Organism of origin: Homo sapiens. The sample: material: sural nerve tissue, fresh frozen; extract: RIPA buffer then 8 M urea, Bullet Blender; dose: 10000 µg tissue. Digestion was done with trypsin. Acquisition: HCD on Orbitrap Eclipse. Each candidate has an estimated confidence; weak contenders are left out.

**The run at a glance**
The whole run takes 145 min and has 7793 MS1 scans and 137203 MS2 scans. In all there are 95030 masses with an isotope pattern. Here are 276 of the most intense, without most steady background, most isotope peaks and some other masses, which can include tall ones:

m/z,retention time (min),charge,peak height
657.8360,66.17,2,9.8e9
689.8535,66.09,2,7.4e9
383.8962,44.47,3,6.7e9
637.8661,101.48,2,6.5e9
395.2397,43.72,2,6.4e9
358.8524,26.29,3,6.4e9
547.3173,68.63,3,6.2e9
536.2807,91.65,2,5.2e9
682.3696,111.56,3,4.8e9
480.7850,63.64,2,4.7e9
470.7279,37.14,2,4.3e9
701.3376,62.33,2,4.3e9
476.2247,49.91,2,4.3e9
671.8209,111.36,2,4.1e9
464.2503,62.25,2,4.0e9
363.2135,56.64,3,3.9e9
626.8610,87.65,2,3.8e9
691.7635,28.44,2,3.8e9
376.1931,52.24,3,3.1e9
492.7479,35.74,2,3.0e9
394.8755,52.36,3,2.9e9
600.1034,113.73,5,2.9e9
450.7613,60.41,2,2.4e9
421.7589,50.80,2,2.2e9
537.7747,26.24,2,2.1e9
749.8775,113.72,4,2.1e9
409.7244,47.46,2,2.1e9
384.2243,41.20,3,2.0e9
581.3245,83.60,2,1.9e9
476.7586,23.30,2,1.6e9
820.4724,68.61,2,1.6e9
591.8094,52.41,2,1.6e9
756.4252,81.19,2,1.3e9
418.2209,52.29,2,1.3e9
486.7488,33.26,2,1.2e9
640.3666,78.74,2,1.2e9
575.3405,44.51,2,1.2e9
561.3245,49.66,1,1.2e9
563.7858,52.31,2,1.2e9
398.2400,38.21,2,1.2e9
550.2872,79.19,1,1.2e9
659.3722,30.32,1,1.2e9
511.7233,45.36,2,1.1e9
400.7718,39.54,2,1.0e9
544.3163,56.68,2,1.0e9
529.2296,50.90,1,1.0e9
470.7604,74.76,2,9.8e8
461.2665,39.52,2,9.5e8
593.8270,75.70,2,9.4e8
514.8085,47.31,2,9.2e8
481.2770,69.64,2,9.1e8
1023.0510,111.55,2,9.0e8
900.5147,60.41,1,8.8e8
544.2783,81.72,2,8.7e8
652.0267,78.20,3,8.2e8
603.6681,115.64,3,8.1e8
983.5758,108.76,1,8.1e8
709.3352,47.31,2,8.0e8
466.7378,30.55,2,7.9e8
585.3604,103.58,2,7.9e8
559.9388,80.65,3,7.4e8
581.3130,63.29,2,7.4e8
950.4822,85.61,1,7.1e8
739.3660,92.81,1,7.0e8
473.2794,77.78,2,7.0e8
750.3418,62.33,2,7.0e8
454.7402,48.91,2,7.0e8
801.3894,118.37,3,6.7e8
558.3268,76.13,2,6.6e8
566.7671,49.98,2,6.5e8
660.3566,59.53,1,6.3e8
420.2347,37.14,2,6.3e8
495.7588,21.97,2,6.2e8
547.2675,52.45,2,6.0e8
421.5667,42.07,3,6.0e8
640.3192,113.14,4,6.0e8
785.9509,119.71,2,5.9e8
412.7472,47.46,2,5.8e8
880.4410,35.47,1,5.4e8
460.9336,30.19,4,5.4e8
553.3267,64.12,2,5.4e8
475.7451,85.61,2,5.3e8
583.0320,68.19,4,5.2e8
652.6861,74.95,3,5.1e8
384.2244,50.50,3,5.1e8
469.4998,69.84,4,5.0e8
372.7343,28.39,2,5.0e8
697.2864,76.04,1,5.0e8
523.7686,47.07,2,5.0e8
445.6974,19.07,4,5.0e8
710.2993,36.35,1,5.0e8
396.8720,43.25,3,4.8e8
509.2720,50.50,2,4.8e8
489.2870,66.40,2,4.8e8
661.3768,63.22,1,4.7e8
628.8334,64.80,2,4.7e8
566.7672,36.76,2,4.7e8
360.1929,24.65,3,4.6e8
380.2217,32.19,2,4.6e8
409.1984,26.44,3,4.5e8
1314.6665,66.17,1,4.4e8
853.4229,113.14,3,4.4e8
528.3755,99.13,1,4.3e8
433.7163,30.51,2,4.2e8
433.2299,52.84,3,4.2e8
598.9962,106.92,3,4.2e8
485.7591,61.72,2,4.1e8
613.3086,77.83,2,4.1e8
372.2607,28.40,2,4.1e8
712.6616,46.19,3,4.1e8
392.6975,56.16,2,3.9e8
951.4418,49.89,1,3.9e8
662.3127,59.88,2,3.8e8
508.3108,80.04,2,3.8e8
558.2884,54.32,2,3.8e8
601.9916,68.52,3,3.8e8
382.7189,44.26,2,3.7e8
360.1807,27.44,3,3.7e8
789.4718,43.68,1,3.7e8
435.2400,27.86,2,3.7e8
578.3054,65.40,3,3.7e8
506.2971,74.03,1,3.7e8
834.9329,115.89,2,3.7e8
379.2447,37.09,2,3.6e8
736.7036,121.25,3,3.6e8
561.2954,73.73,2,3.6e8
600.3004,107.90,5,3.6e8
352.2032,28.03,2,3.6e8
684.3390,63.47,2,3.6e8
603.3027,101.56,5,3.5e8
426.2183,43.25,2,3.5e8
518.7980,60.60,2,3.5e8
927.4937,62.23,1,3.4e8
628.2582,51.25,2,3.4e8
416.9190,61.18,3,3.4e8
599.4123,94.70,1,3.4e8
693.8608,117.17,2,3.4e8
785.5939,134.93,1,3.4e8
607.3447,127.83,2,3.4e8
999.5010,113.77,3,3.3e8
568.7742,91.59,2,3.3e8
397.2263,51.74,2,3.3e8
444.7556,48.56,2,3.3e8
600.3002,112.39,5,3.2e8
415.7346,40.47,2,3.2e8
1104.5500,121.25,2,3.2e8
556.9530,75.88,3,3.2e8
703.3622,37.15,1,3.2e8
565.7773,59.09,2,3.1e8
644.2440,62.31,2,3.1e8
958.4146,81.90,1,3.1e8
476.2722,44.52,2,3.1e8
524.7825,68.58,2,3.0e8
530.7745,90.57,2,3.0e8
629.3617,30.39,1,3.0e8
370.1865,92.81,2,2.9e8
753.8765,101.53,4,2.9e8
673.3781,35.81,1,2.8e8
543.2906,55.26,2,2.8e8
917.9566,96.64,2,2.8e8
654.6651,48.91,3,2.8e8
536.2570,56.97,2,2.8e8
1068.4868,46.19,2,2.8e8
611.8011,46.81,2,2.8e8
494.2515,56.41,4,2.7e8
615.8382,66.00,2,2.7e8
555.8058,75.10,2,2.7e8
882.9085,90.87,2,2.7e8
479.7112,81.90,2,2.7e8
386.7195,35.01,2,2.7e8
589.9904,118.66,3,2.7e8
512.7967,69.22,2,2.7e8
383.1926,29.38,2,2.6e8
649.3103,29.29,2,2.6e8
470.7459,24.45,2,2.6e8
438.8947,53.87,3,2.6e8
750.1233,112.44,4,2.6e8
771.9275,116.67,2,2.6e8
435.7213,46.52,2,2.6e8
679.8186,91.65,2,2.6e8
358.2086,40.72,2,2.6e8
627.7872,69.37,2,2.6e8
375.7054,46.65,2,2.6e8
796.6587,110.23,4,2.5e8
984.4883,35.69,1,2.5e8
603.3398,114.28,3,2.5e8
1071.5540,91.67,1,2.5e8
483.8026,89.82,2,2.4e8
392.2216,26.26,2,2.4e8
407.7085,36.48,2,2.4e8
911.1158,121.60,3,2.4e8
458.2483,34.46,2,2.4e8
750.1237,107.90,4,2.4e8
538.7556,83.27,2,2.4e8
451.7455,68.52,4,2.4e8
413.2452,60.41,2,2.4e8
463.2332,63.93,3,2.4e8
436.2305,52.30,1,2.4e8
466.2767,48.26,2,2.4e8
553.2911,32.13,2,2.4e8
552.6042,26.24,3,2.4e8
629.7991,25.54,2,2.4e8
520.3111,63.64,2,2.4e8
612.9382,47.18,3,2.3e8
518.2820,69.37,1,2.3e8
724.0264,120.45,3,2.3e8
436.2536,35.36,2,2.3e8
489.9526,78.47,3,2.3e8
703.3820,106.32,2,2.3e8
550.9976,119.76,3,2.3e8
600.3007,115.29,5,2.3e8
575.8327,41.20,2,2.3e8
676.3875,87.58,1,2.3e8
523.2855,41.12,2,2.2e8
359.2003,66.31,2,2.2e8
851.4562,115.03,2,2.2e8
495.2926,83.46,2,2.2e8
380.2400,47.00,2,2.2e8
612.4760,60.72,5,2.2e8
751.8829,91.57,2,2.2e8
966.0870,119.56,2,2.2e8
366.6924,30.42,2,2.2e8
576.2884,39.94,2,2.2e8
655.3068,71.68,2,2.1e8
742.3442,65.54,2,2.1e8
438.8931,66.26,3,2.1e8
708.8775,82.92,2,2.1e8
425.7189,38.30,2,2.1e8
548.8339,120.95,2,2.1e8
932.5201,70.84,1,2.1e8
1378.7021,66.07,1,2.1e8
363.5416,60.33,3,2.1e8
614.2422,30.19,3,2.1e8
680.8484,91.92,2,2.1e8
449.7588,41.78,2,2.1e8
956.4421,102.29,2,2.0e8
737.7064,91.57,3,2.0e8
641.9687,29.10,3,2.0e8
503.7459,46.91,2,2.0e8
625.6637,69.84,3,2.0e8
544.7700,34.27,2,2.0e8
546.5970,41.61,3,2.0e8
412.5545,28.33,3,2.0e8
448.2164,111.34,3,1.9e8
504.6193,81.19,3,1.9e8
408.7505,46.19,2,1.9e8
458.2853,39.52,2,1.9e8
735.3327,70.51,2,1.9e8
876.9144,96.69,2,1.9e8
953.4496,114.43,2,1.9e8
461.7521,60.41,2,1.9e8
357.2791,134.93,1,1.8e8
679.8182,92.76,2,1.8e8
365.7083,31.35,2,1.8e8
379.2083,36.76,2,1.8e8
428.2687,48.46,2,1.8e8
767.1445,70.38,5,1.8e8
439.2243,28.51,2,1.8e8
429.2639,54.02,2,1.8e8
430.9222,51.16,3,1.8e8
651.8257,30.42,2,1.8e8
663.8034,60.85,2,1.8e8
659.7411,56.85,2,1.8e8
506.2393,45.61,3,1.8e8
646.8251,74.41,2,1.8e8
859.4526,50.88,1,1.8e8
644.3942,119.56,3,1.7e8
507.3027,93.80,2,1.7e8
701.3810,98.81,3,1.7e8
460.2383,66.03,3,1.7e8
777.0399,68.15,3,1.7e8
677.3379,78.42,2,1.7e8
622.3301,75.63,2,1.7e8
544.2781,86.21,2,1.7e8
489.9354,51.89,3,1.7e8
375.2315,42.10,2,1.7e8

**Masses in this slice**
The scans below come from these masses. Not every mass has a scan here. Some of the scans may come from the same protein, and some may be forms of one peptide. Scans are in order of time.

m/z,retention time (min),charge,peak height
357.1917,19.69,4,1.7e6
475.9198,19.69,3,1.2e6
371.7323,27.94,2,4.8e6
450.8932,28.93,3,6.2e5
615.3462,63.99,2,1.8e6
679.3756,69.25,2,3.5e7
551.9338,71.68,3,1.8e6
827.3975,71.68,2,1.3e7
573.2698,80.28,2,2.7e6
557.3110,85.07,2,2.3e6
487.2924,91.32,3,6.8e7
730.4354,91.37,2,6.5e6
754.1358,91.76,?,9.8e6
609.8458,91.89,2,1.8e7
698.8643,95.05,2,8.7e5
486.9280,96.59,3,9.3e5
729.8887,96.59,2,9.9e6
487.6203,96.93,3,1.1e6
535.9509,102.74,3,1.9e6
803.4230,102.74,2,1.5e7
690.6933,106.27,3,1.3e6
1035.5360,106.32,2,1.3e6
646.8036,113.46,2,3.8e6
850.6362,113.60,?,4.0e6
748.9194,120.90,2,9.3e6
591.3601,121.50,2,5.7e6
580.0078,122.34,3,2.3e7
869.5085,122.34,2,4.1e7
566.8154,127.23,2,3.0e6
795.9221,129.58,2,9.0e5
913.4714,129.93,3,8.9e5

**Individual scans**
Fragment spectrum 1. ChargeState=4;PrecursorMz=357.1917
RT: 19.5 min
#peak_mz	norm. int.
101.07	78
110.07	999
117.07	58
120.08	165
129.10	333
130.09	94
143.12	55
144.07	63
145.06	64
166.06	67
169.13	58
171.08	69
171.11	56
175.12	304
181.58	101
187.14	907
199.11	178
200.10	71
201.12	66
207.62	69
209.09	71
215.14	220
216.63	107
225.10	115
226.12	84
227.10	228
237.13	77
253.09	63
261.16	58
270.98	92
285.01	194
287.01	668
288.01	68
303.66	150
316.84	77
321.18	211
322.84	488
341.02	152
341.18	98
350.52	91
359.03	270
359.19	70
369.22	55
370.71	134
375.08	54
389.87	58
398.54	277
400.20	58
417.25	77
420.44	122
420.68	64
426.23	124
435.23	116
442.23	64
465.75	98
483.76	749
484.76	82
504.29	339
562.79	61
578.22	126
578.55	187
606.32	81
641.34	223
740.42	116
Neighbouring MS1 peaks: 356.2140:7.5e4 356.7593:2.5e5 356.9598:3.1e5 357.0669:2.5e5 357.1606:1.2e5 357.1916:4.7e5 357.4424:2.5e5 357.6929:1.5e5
Identified fragments: 110.07 = imm H, 187.14 = a2, 483.76 = y8²⁺, 322.84 = y8³⁺, 504.29 = y4, 175.12 = y1, 227.10 = int(PE), 641.34 = y5, 215.14 = b2, 321.18 = y5²⁺, 199.11 = int(TP), 370.71 = y6²⁺, 426.23 = y7-H2O²⁺, 740.42 = y6, 435.23 = y7²⁺, 225.10 = int(HS), 341.18 = b4-H2O, 237.13 = int(VH), 417.25 = y3, 209.09 = int(PE-H2O), 359.19 = b4, 201.12 = int(LS), 145.06 = int(SG), 442.23 = y12³⁺, 562.79 = y10²⁺, 117.07 = int(SG-CO), 171.11 = int(TP-CO)
Candidate peptides:
- TLSGTPEVHSNKR - 99%

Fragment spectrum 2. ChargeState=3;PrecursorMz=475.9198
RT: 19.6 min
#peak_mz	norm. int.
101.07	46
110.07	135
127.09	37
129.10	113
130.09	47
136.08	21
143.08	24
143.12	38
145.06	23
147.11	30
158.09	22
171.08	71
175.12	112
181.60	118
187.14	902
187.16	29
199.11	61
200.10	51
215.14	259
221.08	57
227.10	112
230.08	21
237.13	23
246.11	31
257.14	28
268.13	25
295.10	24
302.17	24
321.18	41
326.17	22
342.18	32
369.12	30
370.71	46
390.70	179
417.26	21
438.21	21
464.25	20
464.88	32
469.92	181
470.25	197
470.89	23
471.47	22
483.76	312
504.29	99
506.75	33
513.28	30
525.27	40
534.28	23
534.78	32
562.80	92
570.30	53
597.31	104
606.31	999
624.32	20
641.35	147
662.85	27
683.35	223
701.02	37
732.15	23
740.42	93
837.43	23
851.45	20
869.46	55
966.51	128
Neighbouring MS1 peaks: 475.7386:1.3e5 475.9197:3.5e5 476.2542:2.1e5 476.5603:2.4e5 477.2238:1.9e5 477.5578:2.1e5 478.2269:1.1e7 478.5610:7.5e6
Same neutral mass as scan 1, at another charge and at about the same time. The peaks in common include scan 1's y3, y4, y5, y5²⁺, y6, y6²⁺, y8²⁺ and y10²⁺.
Identified fragments: 606.31 = y11²⁺, 187.14 = a2, 483.76 = y8²⁺, 215.14 = b2, 470.25 = precursor-NH3³⁺, 469.92 = precursor-H2O³⁺, 641.35 = y5, 110.07 = imm H, 966.51 = y8, 227.10 = int(PE), 175.12 = y1, 597.31 = y11-H2O²⁺, 504.29 = y4, 740.42 = y6, 562.80 = y10²⁺, 199.11 = int(TP), 869.46 = y7, 370.71 = y6²⁺, 321.18 = y5²⁺, 525.27 = y9-H2O²⁺, 246.11 = int(SGT), 662.85 = y12²⁺, 302.17 = b3, 534.28 = y9²⁺, 237.13 = int(VH), 145.06 = int(SG), 326.17 = int(PEV), 158.09 = y1-NH3, 417.26 = y3, 438.21 = int(VHSN), 851.45 = y7-H2O, 624.32 = y5-NH3
Candidate peptides:
- TLSGTPEVHSNKR - 99%

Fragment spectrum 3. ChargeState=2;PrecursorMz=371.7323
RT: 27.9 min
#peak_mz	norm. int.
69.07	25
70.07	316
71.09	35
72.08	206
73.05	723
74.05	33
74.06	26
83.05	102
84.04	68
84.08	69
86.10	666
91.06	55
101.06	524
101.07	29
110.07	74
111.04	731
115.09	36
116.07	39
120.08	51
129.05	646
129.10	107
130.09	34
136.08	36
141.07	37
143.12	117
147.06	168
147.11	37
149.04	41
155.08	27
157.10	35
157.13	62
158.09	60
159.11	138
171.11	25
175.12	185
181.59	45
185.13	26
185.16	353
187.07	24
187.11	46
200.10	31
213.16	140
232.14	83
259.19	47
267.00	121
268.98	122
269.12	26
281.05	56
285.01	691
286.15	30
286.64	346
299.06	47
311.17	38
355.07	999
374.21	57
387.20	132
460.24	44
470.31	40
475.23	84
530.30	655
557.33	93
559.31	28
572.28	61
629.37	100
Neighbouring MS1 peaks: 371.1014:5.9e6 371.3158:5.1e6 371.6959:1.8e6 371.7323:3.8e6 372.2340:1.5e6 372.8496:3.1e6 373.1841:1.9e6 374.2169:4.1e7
Identified fragments: 86.10 = imm L/I, 530.30 = y5, 185.16 = a2, 72.08 = imm V, 175.12 = y1, 213.16 = b2, 629.37 = y6, 84.04 = imm Q-NH3, 158.09 = y1-NH3, 374.21 = y3, 286.15 = y2-NH3, 101.07 = imm Q
Candidate peptides:
- IVGVAQR - 90%

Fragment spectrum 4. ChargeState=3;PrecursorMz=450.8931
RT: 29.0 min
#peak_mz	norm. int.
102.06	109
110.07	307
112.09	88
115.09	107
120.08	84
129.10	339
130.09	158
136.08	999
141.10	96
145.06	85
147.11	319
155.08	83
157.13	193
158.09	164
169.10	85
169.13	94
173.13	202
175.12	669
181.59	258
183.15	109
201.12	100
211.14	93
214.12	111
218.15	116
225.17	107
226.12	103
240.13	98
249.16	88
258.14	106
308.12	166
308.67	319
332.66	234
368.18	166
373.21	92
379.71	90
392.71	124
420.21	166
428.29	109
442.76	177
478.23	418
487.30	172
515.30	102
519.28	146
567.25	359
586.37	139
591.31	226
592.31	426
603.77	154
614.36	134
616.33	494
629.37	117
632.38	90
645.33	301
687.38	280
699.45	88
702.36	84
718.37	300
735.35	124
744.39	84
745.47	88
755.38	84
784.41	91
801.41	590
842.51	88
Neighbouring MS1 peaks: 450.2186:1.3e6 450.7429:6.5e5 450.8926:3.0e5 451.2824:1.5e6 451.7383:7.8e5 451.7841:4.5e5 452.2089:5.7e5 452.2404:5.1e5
Identified fragments: 616.33 = y6, 567.25 = b6, 129.10 = y1-H2O, 147.11 = y1, 308.67 = y6²⁺, 110.07 = imm H, 687.38 = y7, 332.66 = b7²⁺, 368.18 = b8²⁺, 420.21 = y4, 130.09 = y1-NH3, 519.28 = y5, 735.35 = b8, 392.71 = y8²⁺, 102.06 = imm E, 258.14 = y2-H2O, 226.12 = int(GAP), 240.13 = int(APA), 784.41 = y8, 169.10 = b2-H2O
Candidate peptides:
- SVHN[Deamidated]GAPAPVSGEK - 85%

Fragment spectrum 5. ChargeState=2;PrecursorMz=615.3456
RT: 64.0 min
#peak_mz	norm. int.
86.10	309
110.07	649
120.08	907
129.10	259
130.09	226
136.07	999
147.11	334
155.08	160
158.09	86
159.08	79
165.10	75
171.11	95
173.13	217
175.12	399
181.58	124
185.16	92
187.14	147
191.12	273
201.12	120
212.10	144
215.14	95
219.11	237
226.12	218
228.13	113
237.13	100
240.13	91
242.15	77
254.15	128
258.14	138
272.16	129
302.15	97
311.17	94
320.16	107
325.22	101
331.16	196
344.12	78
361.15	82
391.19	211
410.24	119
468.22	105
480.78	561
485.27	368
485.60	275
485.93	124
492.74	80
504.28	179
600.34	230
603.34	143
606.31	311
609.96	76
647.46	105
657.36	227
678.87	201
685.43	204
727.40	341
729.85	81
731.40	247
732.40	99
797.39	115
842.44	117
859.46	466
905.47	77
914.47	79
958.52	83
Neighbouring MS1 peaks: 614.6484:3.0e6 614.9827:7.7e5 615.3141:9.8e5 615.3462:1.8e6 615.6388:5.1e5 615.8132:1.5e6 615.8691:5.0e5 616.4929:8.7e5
Identified fragments: 859.46 = y7, 175.12 = y1, 86.10 = imm L/I, 731.40 = y6, 391.19 = y3, 504.28 = y4, 603.34 = y5, 272.16 = b3, 254.15 = b3-H2O, 842.44 = y7-NH3, 171.11 = b2, 158.09 = y1-NH3, 958.52 = y8
Candidate peptides:
- LGTVQQVISER - 99%

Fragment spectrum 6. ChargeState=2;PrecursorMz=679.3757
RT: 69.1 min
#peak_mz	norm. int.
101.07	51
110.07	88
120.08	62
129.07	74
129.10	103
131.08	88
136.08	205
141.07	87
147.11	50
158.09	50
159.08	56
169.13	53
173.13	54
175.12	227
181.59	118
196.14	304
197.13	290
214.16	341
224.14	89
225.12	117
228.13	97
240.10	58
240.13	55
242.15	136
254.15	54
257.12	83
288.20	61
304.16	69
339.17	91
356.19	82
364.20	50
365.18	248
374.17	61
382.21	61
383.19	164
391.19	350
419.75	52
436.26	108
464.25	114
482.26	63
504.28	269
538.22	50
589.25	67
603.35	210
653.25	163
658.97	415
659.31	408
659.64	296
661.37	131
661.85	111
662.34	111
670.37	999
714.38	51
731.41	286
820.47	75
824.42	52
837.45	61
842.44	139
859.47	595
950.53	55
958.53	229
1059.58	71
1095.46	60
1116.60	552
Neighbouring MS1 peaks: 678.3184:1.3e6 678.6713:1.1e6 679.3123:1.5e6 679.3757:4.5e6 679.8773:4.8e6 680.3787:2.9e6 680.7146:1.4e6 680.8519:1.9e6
Relative to scan 5, the neutral mass is about 128.06 Da heavier. Shared peaks include scan 5's y1, y3, y4, y5, y6, y7 and y8.
Identified fragments: 670.37 = precursor-H2O²⁺, 859.47 = y7, 1116.60 = y10, 391.19 = y3, 214.16 = a2, 731.41 = y6, 504.28 = y4, 958.53 = y8, 175.12 = y1, 603.35 = y5, 383.19 = b4-NH3, 842.44 = y7-NH3, 242.15 = b2, 225.12 = b2-NH3, 228.13 = int(VQ), 224.14 = b2-H2O, 131.08 = int(GT-CO), 141.07 = int(GT-H2O), 257.12 = int(QQ), 356.19 = int(VQQ), 1059.58 = y9, 304.16 = y2, 482.26 = b5-NH3, 837.45 = b8-NH3, 374.17 = y3-NH3, 382.21 = b4-H2O, 159.08 = int(GT), 950.53 = b9-NH3, 101.07 = a1, 714.38 = y6-NH3, 158.09 = y1-NH3
Candidate peptides:
- QLGTVQQVISER - 99%

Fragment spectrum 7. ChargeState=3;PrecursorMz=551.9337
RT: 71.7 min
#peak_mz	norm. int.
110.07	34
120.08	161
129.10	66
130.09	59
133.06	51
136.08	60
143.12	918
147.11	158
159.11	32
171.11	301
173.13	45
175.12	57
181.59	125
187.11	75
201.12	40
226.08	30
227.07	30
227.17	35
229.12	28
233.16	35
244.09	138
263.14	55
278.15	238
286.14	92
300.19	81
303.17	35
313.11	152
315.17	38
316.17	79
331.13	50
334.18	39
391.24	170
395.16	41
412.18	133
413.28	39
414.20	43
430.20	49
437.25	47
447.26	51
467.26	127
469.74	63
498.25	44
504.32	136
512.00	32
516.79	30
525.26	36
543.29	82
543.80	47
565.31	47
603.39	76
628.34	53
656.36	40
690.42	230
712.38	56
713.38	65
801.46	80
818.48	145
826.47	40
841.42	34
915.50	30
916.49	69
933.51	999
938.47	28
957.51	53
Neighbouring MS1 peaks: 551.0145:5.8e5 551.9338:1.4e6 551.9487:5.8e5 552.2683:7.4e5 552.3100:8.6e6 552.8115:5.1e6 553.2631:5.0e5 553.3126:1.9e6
Identified fragments: 120.08 = imm F, 286.14 = b3, 469.74 = y7²⁺, 136.08 = imm Y, 175.12 = y1, 712.38 = y5, 437.25 = y3, 565.31 = y4, 498.25 = y8²⁺, 201.12 = a2, 841.42 = y6, 938.47 = y7, 229.12 = b2
Candidate peptides:
- IDGSQSAGPEFQYVR - 90%

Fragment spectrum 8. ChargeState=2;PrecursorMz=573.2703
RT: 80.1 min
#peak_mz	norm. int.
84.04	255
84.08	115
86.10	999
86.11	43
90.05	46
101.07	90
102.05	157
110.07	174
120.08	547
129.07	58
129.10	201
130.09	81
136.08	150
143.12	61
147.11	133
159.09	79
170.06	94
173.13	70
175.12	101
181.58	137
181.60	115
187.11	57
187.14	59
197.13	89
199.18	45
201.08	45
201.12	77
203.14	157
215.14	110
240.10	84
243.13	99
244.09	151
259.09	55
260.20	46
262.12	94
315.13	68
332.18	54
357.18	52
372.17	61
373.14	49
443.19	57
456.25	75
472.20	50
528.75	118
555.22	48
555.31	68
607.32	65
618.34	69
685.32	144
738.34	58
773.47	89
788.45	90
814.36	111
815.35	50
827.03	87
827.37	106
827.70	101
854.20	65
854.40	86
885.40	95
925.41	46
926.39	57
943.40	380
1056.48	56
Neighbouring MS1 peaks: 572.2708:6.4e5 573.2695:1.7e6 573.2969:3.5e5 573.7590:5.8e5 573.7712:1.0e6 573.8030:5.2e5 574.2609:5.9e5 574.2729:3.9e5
Identified fragments: 86.10 = imm L/I, 943.40 = b9, 84.04 = imm E-H2O, 102.05 = imm E, 203.14 = y2, 244.09 = b3, 685.32 = b7, 814.36 = b8, 101.07 = a2, 315.13 = int(ADQ), 372.17 = int(ELE), 129.07 = b2, 443.19 = b5, 1056.48 = b10, 332.18 = y3, 90.05 = y1
Candidate peptides:
- GADQAELEEIA - 98%

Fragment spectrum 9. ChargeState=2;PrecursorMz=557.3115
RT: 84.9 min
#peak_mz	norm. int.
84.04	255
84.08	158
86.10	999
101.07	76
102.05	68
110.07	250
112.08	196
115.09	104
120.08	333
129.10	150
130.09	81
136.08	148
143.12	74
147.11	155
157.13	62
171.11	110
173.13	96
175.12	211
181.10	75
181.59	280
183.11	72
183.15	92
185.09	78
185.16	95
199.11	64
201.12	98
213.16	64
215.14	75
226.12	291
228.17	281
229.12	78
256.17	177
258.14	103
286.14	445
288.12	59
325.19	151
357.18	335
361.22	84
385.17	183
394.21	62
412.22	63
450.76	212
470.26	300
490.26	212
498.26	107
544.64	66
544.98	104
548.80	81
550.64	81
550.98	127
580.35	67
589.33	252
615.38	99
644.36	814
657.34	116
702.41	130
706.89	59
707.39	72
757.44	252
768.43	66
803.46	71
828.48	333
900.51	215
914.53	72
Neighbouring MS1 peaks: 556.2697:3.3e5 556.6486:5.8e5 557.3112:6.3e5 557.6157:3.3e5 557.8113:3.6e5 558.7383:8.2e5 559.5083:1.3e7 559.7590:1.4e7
Identified fragments: 86.10 = imm L/I, 644.36 = y6, 286.14 = b3, 357.18 = b4, 828.48 = y8, 470.26 = b5, 84.04 = imm E-H2O, 757.44 = y7, 385.17 = int(PSAE), 84.08 = imm K-NH3, 147.11 = y1, 129.10 = y1-H2O, 258.14 = a3, 130.09 = y1-NH3, 102.05 = imm E, 288.12 = int(SAE)
Candidate peptides:
- DGLALPSAELK - 90%

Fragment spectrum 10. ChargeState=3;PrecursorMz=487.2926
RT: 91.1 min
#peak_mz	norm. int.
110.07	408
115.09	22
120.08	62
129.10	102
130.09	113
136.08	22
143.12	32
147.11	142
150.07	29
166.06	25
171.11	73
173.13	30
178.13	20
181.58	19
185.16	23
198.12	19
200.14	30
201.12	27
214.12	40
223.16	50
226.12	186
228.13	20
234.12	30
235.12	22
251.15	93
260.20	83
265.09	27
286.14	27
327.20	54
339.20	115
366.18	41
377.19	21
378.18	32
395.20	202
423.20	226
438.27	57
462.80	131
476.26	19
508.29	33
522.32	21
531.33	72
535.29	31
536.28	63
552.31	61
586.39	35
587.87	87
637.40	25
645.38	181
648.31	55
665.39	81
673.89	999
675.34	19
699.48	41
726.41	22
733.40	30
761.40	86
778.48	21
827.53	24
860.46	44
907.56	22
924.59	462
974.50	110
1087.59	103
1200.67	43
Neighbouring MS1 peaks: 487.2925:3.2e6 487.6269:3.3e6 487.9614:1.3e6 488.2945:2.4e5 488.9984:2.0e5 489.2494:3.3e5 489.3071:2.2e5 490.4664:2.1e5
Identified fragments: 673.89 = y12²⁺, 924.59 = y8, 110.07 = imm H, 423.20 = int(GDLH), 226.12 = int(PQ), 645.38 = y11²⁺, 147.11 = y1, 462.80 = y8²⁺, 339.20 = int(PQI), 130.09 = y1-NH3, 1087.59 = b10, 129.10 = y1-H2O, 251.15 = int(LH), 587.87 = y10²⁺, 761.40 = b7, 260.20 = y2, 665.39 = int(PQIVNL), 171.11 = b2, 531.33 = y9²⁺, 536.28 = b5, 552.31 = int(PQIVN), 438.27 = int(PQIV), 327.20 = int(IVN), 223.16 = int(LH-CO), 1200.67 = b11, 366.18 = int(DLH), 699.48 = y6, 214.12 = int(VN), 586.39 = y5, 508.29 = a5, 143.12 = a2, 200.14 = int(NL-CO), 733.40 = a7, 286.14 = b3, 827.53 = y7, 235.12 = int(HP), 907.56 = y8-NH3, 228.13 = int(NL), 198.12 = int(PQ-CO), 476.26 = int(LHPQ)
Candidate peptides:
- IGDLHPQIVNLLK - 99%

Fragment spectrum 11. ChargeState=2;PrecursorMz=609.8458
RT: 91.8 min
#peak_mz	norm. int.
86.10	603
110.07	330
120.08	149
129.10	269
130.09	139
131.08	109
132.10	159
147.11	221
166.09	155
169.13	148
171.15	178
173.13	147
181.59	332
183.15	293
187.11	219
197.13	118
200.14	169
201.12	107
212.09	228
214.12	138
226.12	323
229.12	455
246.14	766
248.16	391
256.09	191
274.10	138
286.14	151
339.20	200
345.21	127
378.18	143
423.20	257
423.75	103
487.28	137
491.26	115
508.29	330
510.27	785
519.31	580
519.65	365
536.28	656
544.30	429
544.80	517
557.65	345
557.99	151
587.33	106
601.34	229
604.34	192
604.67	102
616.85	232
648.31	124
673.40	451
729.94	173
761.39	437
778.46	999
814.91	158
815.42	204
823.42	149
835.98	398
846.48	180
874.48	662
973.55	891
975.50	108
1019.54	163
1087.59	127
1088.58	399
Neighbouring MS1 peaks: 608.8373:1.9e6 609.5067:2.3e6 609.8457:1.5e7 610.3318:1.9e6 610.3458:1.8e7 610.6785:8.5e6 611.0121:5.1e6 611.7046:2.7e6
Against scan 10, the neutral mass is about 241.18 Da lighter. The peaks in common include scan 10's b3, b5, b7 and b10. Moved by the same mass: scan 10's y5 to 345.21 (y3 here).
Identified fragments: 973.55 = b9, 246.14 = y2, 874.48 = b8, 536.28 = b5, 86.10 = imm L/I, 544.80 = b10²⁺ iso1, 229.12 = y2-NH3, 761.39 = b7, 544.30 = b10²⁺, 1088.58 = y10-NH3, 110.07 = imm H, 508.29 = a5, 423.20 = int(GDLH), 601.34 = precursor-NH3²⁺, 339.20 = int(PQI), 846.48 = a8, 132.10 = y1, 286.14 = b3, 487.28 = b9²⁺, 1087.59 = b10, 345.21 = y3
Candidate peptides:
- IGDLHPQIVNL - 98%

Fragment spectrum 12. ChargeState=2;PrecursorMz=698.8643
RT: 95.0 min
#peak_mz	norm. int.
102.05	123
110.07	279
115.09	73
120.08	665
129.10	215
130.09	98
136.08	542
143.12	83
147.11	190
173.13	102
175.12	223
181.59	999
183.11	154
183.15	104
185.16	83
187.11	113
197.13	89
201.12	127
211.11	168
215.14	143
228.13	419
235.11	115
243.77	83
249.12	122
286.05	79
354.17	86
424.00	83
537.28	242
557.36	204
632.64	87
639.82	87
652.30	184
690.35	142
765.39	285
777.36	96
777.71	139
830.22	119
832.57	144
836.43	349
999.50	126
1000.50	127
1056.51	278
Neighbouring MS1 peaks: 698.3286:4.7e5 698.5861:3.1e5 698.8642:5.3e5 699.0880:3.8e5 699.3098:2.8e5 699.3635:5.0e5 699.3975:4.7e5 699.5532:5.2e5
Identified fragments: 136.08 = imm Y, 228.13 = b2, 836.43 = y7, 765.39 = y6, 1056.51 = y9, 537.28 = y4, 175.12 = y1, 652.30 = y5, 211.11 = b2-NH3, 690.35 = precursor-NH3²⁺, 1000.50 = y8 iso1, 999.50 = y8
Candidate peptides:
- LNLGYALDYAQR - 99%

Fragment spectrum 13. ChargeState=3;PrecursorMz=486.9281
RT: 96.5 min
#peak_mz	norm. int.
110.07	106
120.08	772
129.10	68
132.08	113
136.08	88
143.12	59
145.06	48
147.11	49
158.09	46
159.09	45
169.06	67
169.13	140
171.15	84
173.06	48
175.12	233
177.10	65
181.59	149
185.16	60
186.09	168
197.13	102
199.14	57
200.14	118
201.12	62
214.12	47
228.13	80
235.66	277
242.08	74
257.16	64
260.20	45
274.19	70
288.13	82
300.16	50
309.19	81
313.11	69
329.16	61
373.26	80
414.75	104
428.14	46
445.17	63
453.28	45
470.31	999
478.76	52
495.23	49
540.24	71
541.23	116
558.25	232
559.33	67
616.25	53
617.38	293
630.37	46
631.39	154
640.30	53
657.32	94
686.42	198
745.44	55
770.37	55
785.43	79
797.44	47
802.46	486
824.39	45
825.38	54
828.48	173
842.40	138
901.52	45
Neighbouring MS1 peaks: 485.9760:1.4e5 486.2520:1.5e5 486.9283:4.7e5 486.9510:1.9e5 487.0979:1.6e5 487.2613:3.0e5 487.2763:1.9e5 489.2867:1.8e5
Identified fragments: 470.31 = y4, 120.08 = imm F, 802.46 = y7, 617.38 = y5, 235.66 = y4²⁺, 175.12 = y1, 558.25 = b6, 186.09 = int(AN), 169.13 = int(PV-CO), 842.40 = b9, 200.14 = int(NL-CO), 541.23 = b6-NH3, 197.13 = int(PV), 657.32 = b7, 171.15 = int(VV-CO), 309.19 = y5²⁺, 228.13 = int(NL), 373.26 = y3, 785.43 = y7-NH3, 242.08 = b3-H2O, 540.24 = b6-H2O, 274.19 = y2, 313.11 = b4-H2O, 257.16 = y2-NH3, 445.17 = b5, 199.14 = int(VV), 745.44 = y6, 825.38 = b9-NH3, 640.30 = b7-NH3, 173.06 = b2, 145.06 = a2, 158.09 = y1-NH3, 428.14 = b5-NH3, 453.28 = y4-NH3, 824.39 = b9-H2O, 901.52 = y8
Candidate peptides:
- DGSANLVGQFPVVR - 99%

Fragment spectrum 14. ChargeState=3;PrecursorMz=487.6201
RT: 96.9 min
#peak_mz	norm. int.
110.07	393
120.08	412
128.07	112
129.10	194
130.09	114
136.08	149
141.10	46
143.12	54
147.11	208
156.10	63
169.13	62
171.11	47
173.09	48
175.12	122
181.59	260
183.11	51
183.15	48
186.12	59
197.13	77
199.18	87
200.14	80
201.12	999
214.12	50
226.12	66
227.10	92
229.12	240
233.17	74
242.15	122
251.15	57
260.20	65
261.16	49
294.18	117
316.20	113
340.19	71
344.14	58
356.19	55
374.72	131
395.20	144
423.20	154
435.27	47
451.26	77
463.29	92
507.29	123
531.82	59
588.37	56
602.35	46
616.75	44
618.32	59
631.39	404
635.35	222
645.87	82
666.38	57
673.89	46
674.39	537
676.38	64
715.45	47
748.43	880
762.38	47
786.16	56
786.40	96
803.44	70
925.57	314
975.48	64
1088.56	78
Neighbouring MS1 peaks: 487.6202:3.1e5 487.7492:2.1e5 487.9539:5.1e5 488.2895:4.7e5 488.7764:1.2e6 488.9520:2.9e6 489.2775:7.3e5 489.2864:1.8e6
Relative to scan 10, this peptide measures about 0.98 Da heavier. Recurring here: that scan's b2, y1 and y2. Shifted by that mass, divided by the ion's charge: scan 10's b7 to 762.38, b10 to 1088.56, y8 to 925.57, y8²⁺ to 463.29, y9²⁺ to 531.82.
Identified fragments: 674.39 = y12²⁺, 110.07 = imm H, 925.57 = y8, 147.11 = y1, 129.10 = y1-H2O, 423.20 = int(GDLH), 130.09 = y1-NH3, 463.29 = y8²⁺, 645.87 = y11²⁺, 1088.56 = b10, 340.19 = int(PQ[Deamidated]I), 260.20 = y2, 531.82 = y9²⁺, 666.38 = int(PQ[Deamidated]IVNL), 588.37 = y10²⁺, 143.12 = a2, 171.11 = b2, 762.38 = b7
Candidate peptides:
- IGDLHPQ[Deamidated]IVNLLK - 65%
- IGDLHPQIVN[Deamidated]LLK - 30%
Same sequence; the site is what is uncertain.

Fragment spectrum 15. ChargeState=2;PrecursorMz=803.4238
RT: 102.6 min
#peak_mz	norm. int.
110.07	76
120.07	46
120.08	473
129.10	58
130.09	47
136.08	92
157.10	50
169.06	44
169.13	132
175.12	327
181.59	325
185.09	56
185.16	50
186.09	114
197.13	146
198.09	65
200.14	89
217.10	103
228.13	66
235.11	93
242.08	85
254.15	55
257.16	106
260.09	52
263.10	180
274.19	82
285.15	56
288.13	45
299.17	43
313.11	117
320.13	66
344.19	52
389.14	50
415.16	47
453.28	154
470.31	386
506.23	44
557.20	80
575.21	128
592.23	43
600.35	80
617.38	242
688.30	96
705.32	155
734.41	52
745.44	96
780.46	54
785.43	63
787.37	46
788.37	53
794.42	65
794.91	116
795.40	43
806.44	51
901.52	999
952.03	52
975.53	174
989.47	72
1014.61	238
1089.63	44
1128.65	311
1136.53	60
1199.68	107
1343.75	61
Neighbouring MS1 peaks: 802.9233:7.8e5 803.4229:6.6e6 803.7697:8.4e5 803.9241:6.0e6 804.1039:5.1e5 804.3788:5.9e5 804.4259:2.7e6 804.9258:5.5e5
Compared with scan 13, the neutral mass is about 147.07 Da heavier. The peaks in common include scan 13's y1, y2, y4, y5, y6 and y8. Moved by the same mass: scan 13's b2 to 320.13 (b3 here), b5 to 592.23 (b6 here), b6 to 705.32 (b7 here), b9 to 989.47 (b10 here).
Identified fragments: 901.52 = y8, 120.08 = imm F, 470.31 = y4, 175.12 = y1, 1128.65 = y10, 617.38 = y5, 1014.61 = y9, 263.10 = b2, 705.32 = b7, 453.28 = y4-NH3, 197.13 = int(PV), 169.13 = int(PV-CO), 575.21 = b6-NH3, 794.91 = precursor-NH3²⁺, 186.09 = int(AN), 1199.68 = y11, 257.16 = y2-NH3, 688.30 = b7-NH3, 745.44 = y6, 235.11 = a2, 200.14 = int(NL-CO), 242.08 = int(DGS-H2O), 274.19 = y2, 600.35 = y11²⁺, 989.47 = b10, 320.13 = b3, 228.13 = int(NL), 794.42 = precursor-H2O²⁺, 785.43 = y7-NH3, 1343.75 = y13, 1136.53 = b11, 129.10 = int(VG-CO), 285.15 = int(VGQ), 344.19 = int(FPV), 260.09 = int(DGS), 389.14 = b4-H2O, 157.10 = int(VG), 787.37 = b8-NH3, 299.17 = int(ANL), 592.23 = b6
Candidate peptides:
- FDGSANLVGQFPVVR - 99%

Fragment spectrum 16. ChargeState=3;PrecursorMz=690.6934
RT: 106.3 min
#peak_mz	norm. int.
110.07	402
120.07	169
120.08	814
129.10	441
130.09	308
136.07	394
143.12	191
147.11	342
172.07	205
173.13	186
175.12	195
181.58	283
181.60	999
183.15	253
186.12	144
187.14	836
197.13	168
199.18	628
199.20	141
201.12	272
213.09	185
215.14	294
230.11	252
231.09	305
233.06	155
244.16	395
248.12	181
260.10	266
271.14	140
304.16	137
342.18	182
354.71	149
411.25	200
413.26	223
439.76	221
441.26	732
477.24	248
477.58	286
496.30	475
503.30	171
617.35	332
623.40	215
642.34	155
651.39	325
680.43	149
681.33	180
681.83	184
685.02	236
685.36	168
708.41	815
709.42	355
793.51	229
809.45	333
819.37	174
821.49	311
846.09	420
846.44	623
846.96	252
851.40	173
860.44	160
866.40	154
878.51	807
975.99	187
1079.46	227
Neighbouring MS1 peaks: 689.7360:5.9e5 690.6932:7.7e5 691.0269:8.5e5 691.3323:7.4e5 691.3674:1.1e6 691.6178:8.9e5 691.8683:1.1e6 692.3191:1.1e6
Identified fragments: 708.41 = b8, 878.51 = b10, 441.26 = b5, 846.44 = b18²⁺, 496.30 = b11²⁺, 617.35 = b14²⁺, 651.39 = b7, 821.49 = b9, 231.09 = y2-NH3, 230.11 = y2-H2O, 685.02 = precursor-NH3³⁺, 1079.46 = y10, 413.26 = a5, 439.76 = b10²⁺, 623.40 = a7, 411.25 = b9²⁺, 975.99 = b20²⁺, 342.18 = b4, 248.12 = y2, 819.37 = y7-H2O, 120.07 = y1, 354.71 = b8²⁺
Candidate peptides:
- RGGAVPIGIGIGNADITEMQT - 99%

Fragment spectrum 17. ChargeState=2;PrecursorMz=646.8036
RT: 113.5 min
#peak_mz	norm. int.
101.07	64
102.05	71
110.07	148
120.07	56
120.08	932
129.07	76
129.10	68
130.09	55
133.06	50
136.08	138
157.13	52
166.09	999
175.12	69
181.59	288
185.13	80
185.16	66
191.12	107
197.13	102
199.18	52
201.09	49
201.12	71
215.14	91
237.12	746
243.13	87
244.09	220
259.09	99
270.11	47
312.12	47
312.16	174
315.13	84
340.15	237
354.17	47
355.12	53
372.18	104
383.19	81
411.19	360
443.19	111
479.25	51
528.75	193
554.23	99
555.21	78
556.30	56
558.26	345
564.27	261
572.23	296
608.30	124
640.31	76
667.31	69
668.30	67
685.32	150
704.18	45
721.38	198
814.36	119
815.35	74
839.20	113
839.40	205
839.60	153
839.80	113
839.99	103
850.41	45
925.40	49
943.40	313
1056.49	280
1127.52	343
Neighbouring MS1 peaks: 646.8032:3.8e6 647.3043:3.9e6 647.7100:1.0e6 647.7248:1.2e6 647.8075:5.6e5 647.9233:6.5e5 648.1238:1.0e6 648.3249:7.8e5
Compared with scan 8, the neutral mass is about 147.07 Da heavier. Shared peaks include that scan's b2, b3, b5, b7, b8, b9 and b10. Moved by the same mass: scan 8's y1 to 237.12 (y2 here), y3 to 479.25 (y4 here).
Identified fragments: 166.09 = y1, 120.08 = imm F, 237.12 = y2, 1127.52 = b11, 943.40 = b9, 572.23 = b6, 1056.49 = b10, 244.09 = b3, 721.38 = y6, 685.32 = b7, 608.30 = y5, 814.36 = b8, 443.19 = b5, 372.18 = int(ELE), 259.09 = int(EE), 215.14 = int(EL-CO), 243.13 = int(EL), 315.13 = int(ADQ), 185.13 = int(IA), 555.21 = b6-NH3, 129.07 = b2, 102.05 = imm E, 667.31 = b7-H2O, 668.30 = b7-NH3, 101.07 = a2, 355.12 = b4-NH3, 157.13 = int(IA-CO), 479.25 = y4, 925.40 = b9-H2O, 201.09 = int(AE), 354.17 = int(ELE-H2O), 850.41 = y7
Candidate peptides:
- GADQAELEEIAF - 99%

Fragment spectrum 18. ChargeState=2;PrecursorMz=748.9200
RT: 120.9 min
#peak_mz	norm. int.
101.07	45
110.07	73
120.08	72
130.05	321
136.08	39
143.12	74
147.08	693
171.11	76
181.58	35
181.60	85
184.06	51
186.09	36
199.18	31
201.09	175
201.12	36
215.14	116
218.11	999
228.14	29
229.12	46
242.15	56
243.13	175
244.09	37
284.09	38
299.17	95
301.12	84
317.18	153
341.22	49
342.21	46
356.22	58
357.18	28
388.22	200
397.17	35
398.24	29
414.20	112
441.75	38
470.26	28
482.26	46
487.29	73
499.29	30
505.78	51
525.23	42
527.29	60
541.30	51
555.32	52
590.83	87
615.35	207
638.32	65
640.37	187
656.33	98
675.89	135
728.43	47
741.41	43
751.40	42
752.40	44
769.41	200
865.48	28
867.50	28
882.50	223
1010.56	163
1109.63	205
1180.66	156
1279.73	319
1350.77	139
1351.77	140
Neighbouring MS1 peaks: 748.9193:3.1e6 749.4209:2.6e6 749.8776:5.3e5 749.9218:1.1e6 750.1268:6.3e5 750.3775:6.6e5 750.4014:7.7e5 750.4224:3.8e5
Identified fragments: 218.11 = y2, 147.08 = y1, 130.05 = y1-NH3, 1279.73 = b12, 882.50 = b8, 615.35 = y6, 1109.63 = b10, 769.41 = b7, 388.22 = y4, 201.09 = y2-NH3, 243.13 = b2, 1010.56 = b9, 1180.66 = b11, 317.18 = y3, 1351.77 = b13 iso1, 1350.77 = b13, 215.14 = a2, 414.20 = int(IGQD), 656.33 = b6, 299.17 = y3-H2O, 301.12 = int(GQD), 171.11 = int(IG), 143.12 = int(IG-CO), 487.29 = y5, 638.32 = b6-H2O, 356.22 = b3, 242.15 = int(IQ), 541.30 = b5, 341.22 = int(IQV), 728.43 = y7, 342.21 = int(DLI), 229.12 = int(DL), 101.07 = imm Q, 751.40 = b7-H2O, 244.09 = int(QD), 186.09 = int(GQ), 201.12 = int(DL-CO), 398.24 = int(QVAV), 228.14 = int(QV), 357.18 = int(QDL), 470.26 = y5-NH3
Candidate peptides:
- LEIGQDLIQVAVAQ - 99%

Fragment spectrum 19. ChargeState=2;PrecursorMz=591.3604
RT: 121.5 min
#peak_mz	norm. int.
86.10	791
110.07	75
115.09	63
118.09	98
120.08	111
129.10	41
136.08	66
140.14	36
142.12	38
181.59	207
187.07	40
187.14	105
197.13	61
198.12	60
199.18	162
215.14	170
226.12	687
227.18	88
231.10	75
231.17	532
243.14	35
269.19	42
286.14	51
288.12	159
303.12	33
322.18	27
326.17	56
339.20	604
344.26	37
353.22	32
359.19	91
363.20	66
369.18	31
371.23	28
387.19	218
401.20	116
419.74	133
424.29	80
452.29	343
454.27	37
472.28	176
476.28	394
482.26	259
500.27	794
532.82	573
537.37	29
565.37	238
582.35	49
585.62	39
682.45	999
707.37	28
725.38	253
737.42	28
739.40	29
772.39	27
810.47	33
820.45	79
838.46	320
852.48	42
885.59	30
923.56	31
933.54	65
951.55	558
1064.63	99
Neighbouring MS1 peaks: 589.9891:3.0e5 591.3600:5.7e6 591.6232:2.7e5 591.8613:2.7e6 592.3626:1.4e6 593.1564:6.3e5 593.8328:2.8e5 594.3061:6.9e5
Identified fragments: 682.45 = y6, 500.27 = b5, 86.10 = imm L/I, 226.12 = int(PQ), 339.20 = int(PQL), 951.55 = b9, 231.17 = y2, 452.29 = int(PQLL), 838.46 = b8, 482.26 = b5-H2O, 725.38 = b7, 565.37 = int(PQLLI), 387.19 = int(TEGV), 472.28 = a5, 215.14 = b2, 199.18 = int(LL-CO), 288.12 = int(TEG), 401.20 = b4, 187.14 = a2, 1064.63 = b10, 118.09 = y1, 227.18 = int(LL), 820.45 = b8-H2O, 231.10 = int(TE), 933.54 = b9-H2O, 197.13 = b2-H2O, 198.12 = int(PQ-CO), 326.17 = b3-H2O, 286.14 = int(EGV), 582.35 = precursor-H2O²⁺, 187.07 = int(EG), 344.26 = y3, 810.47 = a8, 707.37 = b7-H2O
Candidate peptides:
- ITEGVPQLLIV - 99%

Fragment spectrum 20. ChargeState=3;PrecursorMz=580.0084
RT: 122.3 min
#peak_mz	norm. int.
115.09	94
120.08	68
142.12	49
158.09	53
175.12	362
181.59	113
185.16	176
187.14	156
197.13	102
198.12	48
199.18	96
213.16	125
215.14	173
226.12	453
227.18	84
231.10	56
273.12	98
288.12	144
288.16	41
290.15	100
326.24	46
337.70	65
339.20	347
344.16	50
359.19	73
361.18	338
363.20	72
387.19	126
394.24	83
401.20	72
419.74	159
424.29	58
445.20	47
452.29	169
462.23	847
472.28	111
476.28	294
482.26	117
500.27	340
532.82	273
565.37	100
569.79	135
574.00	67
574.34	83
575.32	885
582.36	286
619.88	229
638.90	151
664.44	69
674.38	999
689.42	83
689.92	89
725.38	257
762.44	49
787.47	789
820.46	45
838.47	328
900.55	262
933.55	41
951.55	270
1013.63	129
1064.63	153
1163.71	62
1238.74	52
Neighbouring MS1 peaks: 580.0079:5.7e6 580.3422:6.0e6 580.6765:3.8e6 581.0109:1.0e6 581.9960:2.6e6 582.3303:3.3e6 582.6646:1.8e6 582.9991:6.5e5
Against scan 19, the neutral mass is about 556.30 Da heavier. Shared peaks include scan 19's b2, b4, b5, b7, b8, b9 and b10. Moved by the same mass: scan 19's y1 to 674.38 (y6 here), y2 to 787.47 (y7 here), y3 to 900.55 (y8 here), y6 to 1238.74 (y11 here).
Identified fragments: 674.38 = y6, 575.32 = y5, 462.23 = y4, 787.47 = y7, 226.12 = int(PQ), 175.12 = y1, 339.20 = int(PQL), 500.27 = b5, 361.18 = y3, 838.47 = b8, 951.55 = b9, 900.55 = y8, 725.38 = b7, 619.88 = y11²⁺, 185.16 = int(IV-CO), 215.14 = b2, 452.29 = int(PQLL), 187.14 = a2, 1064.63 = b10, 288.12 = int(TEG), 1013.63 = y9, 387.19 = int(TEGV), 213.16 = int(IV), 482.26 = b5-H2O, 472.28 = a5, 197.13 = b2-H2O, 565.37 = int(PQLLI), 290.15 = y2, 273.12 = y2-NH3, 199.18 = int(LL-CO), 227.18 = int(LL), 574.34 = precursor-H2O³⁺ iso1, 394.24 = y7²⁺, 401.20 = b4, 664.44 = int(PQLLIV), 574.00 = precursor-H2O³⁺, 337.70 = y6²⁺, 1163.71 = b11, 231.10 = int(TE), 158.09 = y1-NH3, 1238.74 = y11, 344.16 = y3-NH3, 762.44 = y14²⁺, 198.12 = int(PQ-CO), 445.20 = y4-NH3, 326.24 = int(LIV), 820.46 = b8-H2O, 933.55 = b9-H2O, 288.16 = y5²⁺
Candidate peptides:
- ITEGVPQLLIVLTADR - 99%

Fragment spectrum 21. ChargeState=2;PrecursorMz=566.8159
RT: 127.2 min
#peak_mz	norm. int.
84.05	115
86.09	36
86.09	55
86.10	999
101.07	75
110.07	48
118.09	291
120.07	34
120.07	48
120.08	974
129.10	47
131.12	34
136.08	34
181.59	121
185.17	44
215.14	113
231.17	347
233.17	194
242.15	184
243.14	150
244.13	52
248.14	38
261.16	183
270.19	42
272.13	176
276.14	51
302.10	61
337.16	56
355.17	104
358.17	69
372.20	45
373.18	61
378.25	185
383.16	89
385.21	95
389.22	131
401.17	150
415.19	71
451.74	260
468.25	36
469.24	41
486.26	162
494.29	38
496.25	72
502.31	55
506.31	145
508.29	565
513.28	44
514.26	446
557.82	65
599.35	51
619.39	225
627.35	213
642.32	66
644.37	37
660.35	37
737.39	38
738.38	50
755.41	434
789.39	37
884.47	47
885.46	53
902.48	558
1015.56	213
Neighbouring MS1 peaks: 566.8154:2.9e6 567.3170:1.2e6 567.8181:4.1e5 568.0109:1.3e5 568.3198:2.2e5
Identified fragments: 86.10 = imm L/I, 120.08 = imm F, 902.48 = b8, 514.26 = b5, 755.41 = b7, 231.17 = y2, 118.09 = y1, 619.39 = y5, 627.35 = b6, 1015.56 = b9, 233.17 = int(FL-CO), 378.25 = y3, 242.15 = int(LQ), 261.16 = int(FL), 272.13 = int(DGV), 486.26 = a5, 401.17 = int(EDGV), 243.14 = b2, 506.31 = y4, 389.22 = int(LQF), 84.05 = imm E-H2O, 215.14 = a2, 385.21 = int(DGVL), 101.07 = imm Q, 496.25 = b5-H2O, 415.19 = b4, 358.17 = b3, 557.82 = precursor-H2O²⁺, 302.10 = int(EDG), 502.31 = int(LQFL), 276.14 = int(QF), 599.35 = a6, 738.38 = b7-NH3, 884.47 = b8-H2O, 270.19 = int(GVL), 737.39 = b7-H2O, 248.14 = int(QF-CO)
Candidate peptides:
- IEDGVLQFLV - 99%

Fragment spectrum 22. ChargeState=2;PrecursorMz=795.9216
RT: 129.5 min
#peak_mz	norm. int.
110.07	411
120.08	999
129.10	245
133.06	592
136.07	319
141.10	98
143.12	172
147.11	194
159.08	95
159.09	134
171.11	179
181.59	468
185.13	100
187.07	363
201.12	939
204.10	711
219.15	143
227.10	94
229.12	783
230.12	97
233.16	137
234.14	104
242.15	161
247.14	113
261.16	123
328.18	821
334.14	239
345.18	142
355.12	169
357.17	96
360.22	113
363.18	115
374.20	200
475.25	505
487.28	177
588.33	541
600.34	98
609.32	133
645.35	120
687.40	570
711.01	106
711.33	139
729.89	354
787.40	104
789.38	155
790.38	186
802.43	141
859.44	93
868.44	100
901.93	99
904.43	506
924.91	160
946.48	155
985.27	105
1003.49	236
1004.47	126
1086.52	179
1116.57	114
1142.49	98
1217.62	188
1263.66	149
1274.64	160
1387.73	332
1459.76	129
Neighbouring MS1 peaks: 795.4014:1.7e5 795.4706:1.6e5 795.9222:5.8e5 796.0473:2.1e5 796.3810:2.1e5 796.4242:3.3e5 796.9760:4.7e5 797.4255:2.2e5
Identified fragments: 120.08 = imm F, 201.12 = a2, 328.18 = b3, 229.12 = b2, 204.10 = y2, 133.06 = y1, 687.40 = b6, 588.33 = b5, 904.43 = y10, 475.25 = b4, 187.07 = y2-NH3, 1387.73 = b14, 1003.49 = y11, 374.20 = y4, 1217.62 = b12, 171.11 = int(LG), 1086.52 = b11-H2O, 487.28 = y5, 143.12 = int(LG-CO), 242.15 = int(ALG), 1274.64 = b13, 946.48 = b9, 1263.66 = y13, 219.15 = int(VF-CO), 802.43 = b7, 233.16 = int(FL-CO), 261.16 = int(FL), 645.35 = y7, 1116.57 = y12, 247.14 = int(VF), 360.22 = int(IVF), 787.40 = precursor-NH3²⁺, 185.13 = int(AL), 357.17 = y4-NH3, 159.08 = int(SA), 859.44 = b8
Candidate peptides:
- DIVFLVDGSSALGLAN - 99%

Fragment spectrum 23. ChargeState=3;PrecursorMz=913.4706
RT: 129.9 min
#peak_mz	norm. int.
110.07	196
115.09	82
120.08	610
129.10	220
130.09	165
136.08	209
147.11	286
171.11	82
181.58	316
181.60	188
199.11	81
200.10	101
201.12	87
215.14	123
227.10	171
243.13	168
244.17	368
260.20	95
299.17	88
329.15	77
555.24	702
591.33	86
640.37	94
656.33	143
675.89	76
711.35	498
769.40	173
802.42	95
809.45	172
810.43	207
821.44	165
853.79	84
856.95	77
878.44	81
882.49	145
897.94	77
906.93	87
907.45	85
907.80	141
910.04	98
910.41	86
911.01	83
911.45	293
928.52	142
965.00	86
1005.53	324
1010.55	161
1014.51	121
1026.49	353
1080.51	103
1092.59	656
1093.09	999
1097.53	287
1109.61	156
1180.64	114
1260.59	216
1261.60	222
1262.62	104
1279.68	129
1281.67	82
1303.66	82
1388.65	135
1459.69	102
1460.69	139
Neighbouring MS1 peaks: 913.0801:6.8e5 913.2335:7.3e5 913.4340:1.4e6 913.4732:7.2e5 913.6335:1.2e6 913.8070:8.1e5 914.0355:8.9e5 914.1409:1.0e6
Relative to scan 18, the neutral mass is about 1241.56 Da heavier. The peaks in common include scan 18's b2, b6, b7, b8, b9, b10 and b11. Moved by the same mass: that scan's y1 to 1388.65 (y11 here), y2 to 1459.69 (y12 here).
Identified fragments: 1093.09 = b20²⁺ iso1, 555.24 = y4, 1092.59 = b20²⁺, 120.08 = imm F, 711.35 = y5, 1026.49 = y8, 911.45 = y7, 1097.53 = y9, 1261.60 = y10 iso1, 1260.59 = y10, 136.08 = imm Y, 769.40 = b7, 227.10 = int(PE), 243.13 = b2, 1010.55 = b9, 1109.61 = b10, 882.49 = b8, 656.33 = b6, 907.80 = precursor-NH3³⁺, 1460.69 = y12 iso1, 1388.65 = y11, 215.14 = a2, 1180.64 = b11, 1080.51 = y9-NH3, 1459.69 = y12, 200.10 = int(AQ), 299.17 = int(IGQ), 201.12 = int(TV), 171.11 = int(IG), 199.11 = int(PE-CO), 329.15 = y2
Candidate peptides:
- LEIGQDLIQVAVAQYADTVRPEFY - 99%

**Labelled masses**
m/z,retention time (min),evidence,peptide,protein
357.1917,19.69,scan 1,TLSGTPEVHSNKR,COL6A3
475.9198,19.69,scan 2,TLSGTPEVHSNKR,COL6A3
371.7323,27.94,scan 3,IVGVAQR,COL6A3
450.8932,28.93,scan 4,SVHN[Deamidated]GAPAPVSGEK,COL6A3
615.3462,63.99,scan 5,LGTVQQVISER,COL6A3
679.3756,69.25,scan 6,QLGTVQQVISER,COL6A3
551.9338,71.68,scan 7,IDGSQSAGPEFQYVR,COL6A3
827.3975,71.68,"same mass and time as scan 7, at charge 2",IDGSQSAGPEFQYVR,COL6A3
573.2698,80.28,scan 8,GADQAELEEIA,COL6A3
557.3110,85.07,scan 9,DGLALPSAELK,COL6A3
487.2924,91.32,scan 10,IGDLHPQIVNLLK,COL6A3
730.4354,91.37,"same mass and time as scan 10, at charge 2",IGDLHPQIVNLLK,COL6A3
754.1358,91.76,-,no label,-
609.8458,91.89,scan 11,IGDLHPQIVNL,COL6A3
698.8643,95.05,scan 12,LNLGYALDYAQR,COL6A3
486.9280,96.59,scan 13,DGSANLVGQFPVVR,COL6A3
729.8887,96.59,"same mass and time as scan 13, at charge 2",DGSANLVGQFPVVR,COL6A3
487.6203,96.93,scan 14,IGDLHPQ[Deamidated]IVNLLK (site uncertain),COL6A3
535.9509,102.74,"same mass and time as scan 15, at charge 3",FDGSANLVGQFPVVR,COL6A3
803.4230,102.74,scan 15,FDGSANLVGQFPVVR,COL6A3
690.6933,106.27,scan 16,RGGAVPIGIGIGNADITEMQT,COL6A3
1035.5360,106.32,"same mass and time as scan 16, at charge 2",RGGAVPIGIGIGNADITEMQT,COL6A3
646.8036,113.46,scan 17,GADQAELEEIAF,COL6A3
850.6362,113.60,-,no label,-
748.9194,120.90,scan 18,LEIGQDLIQVAVAQ,COL6A3
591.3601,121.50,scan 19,ITEGVPQLLIV,COL6A3
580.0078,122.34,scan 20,ITEGVPQLLIVLTADR,COL6A3
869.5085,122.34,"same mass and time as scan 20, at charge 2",ITEGVPQLLIVLTADR,COL6A3
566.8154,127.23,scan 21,IEDGVLQFLV,COL6A3
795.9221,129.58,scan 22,DIVFLVDGSSALGLAN,COL6A3
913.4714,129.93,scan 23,LEIGQDLIQVAVAQYADTVRPEFY,COL6A3

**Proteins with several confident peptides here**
- Scans 1, 2, 3, 4, 5, 6, 7, 8, 9, 10, 11, 12, 13, 14, 15, 16, 17, 18, 19, 20, 21, 22 and 23: 21 peptides of Collagen alpha-3(VI) chain (COL6A3, P12111). These scans cover residues 156-166, 419-425, 445-460, 475-498, 586-597, 626-638, 842-856, 914-925, 936-945, 1002-1028, 1128-1143, 1157-1177, 1193-1204 and 1238-1252 of its 3177 residues.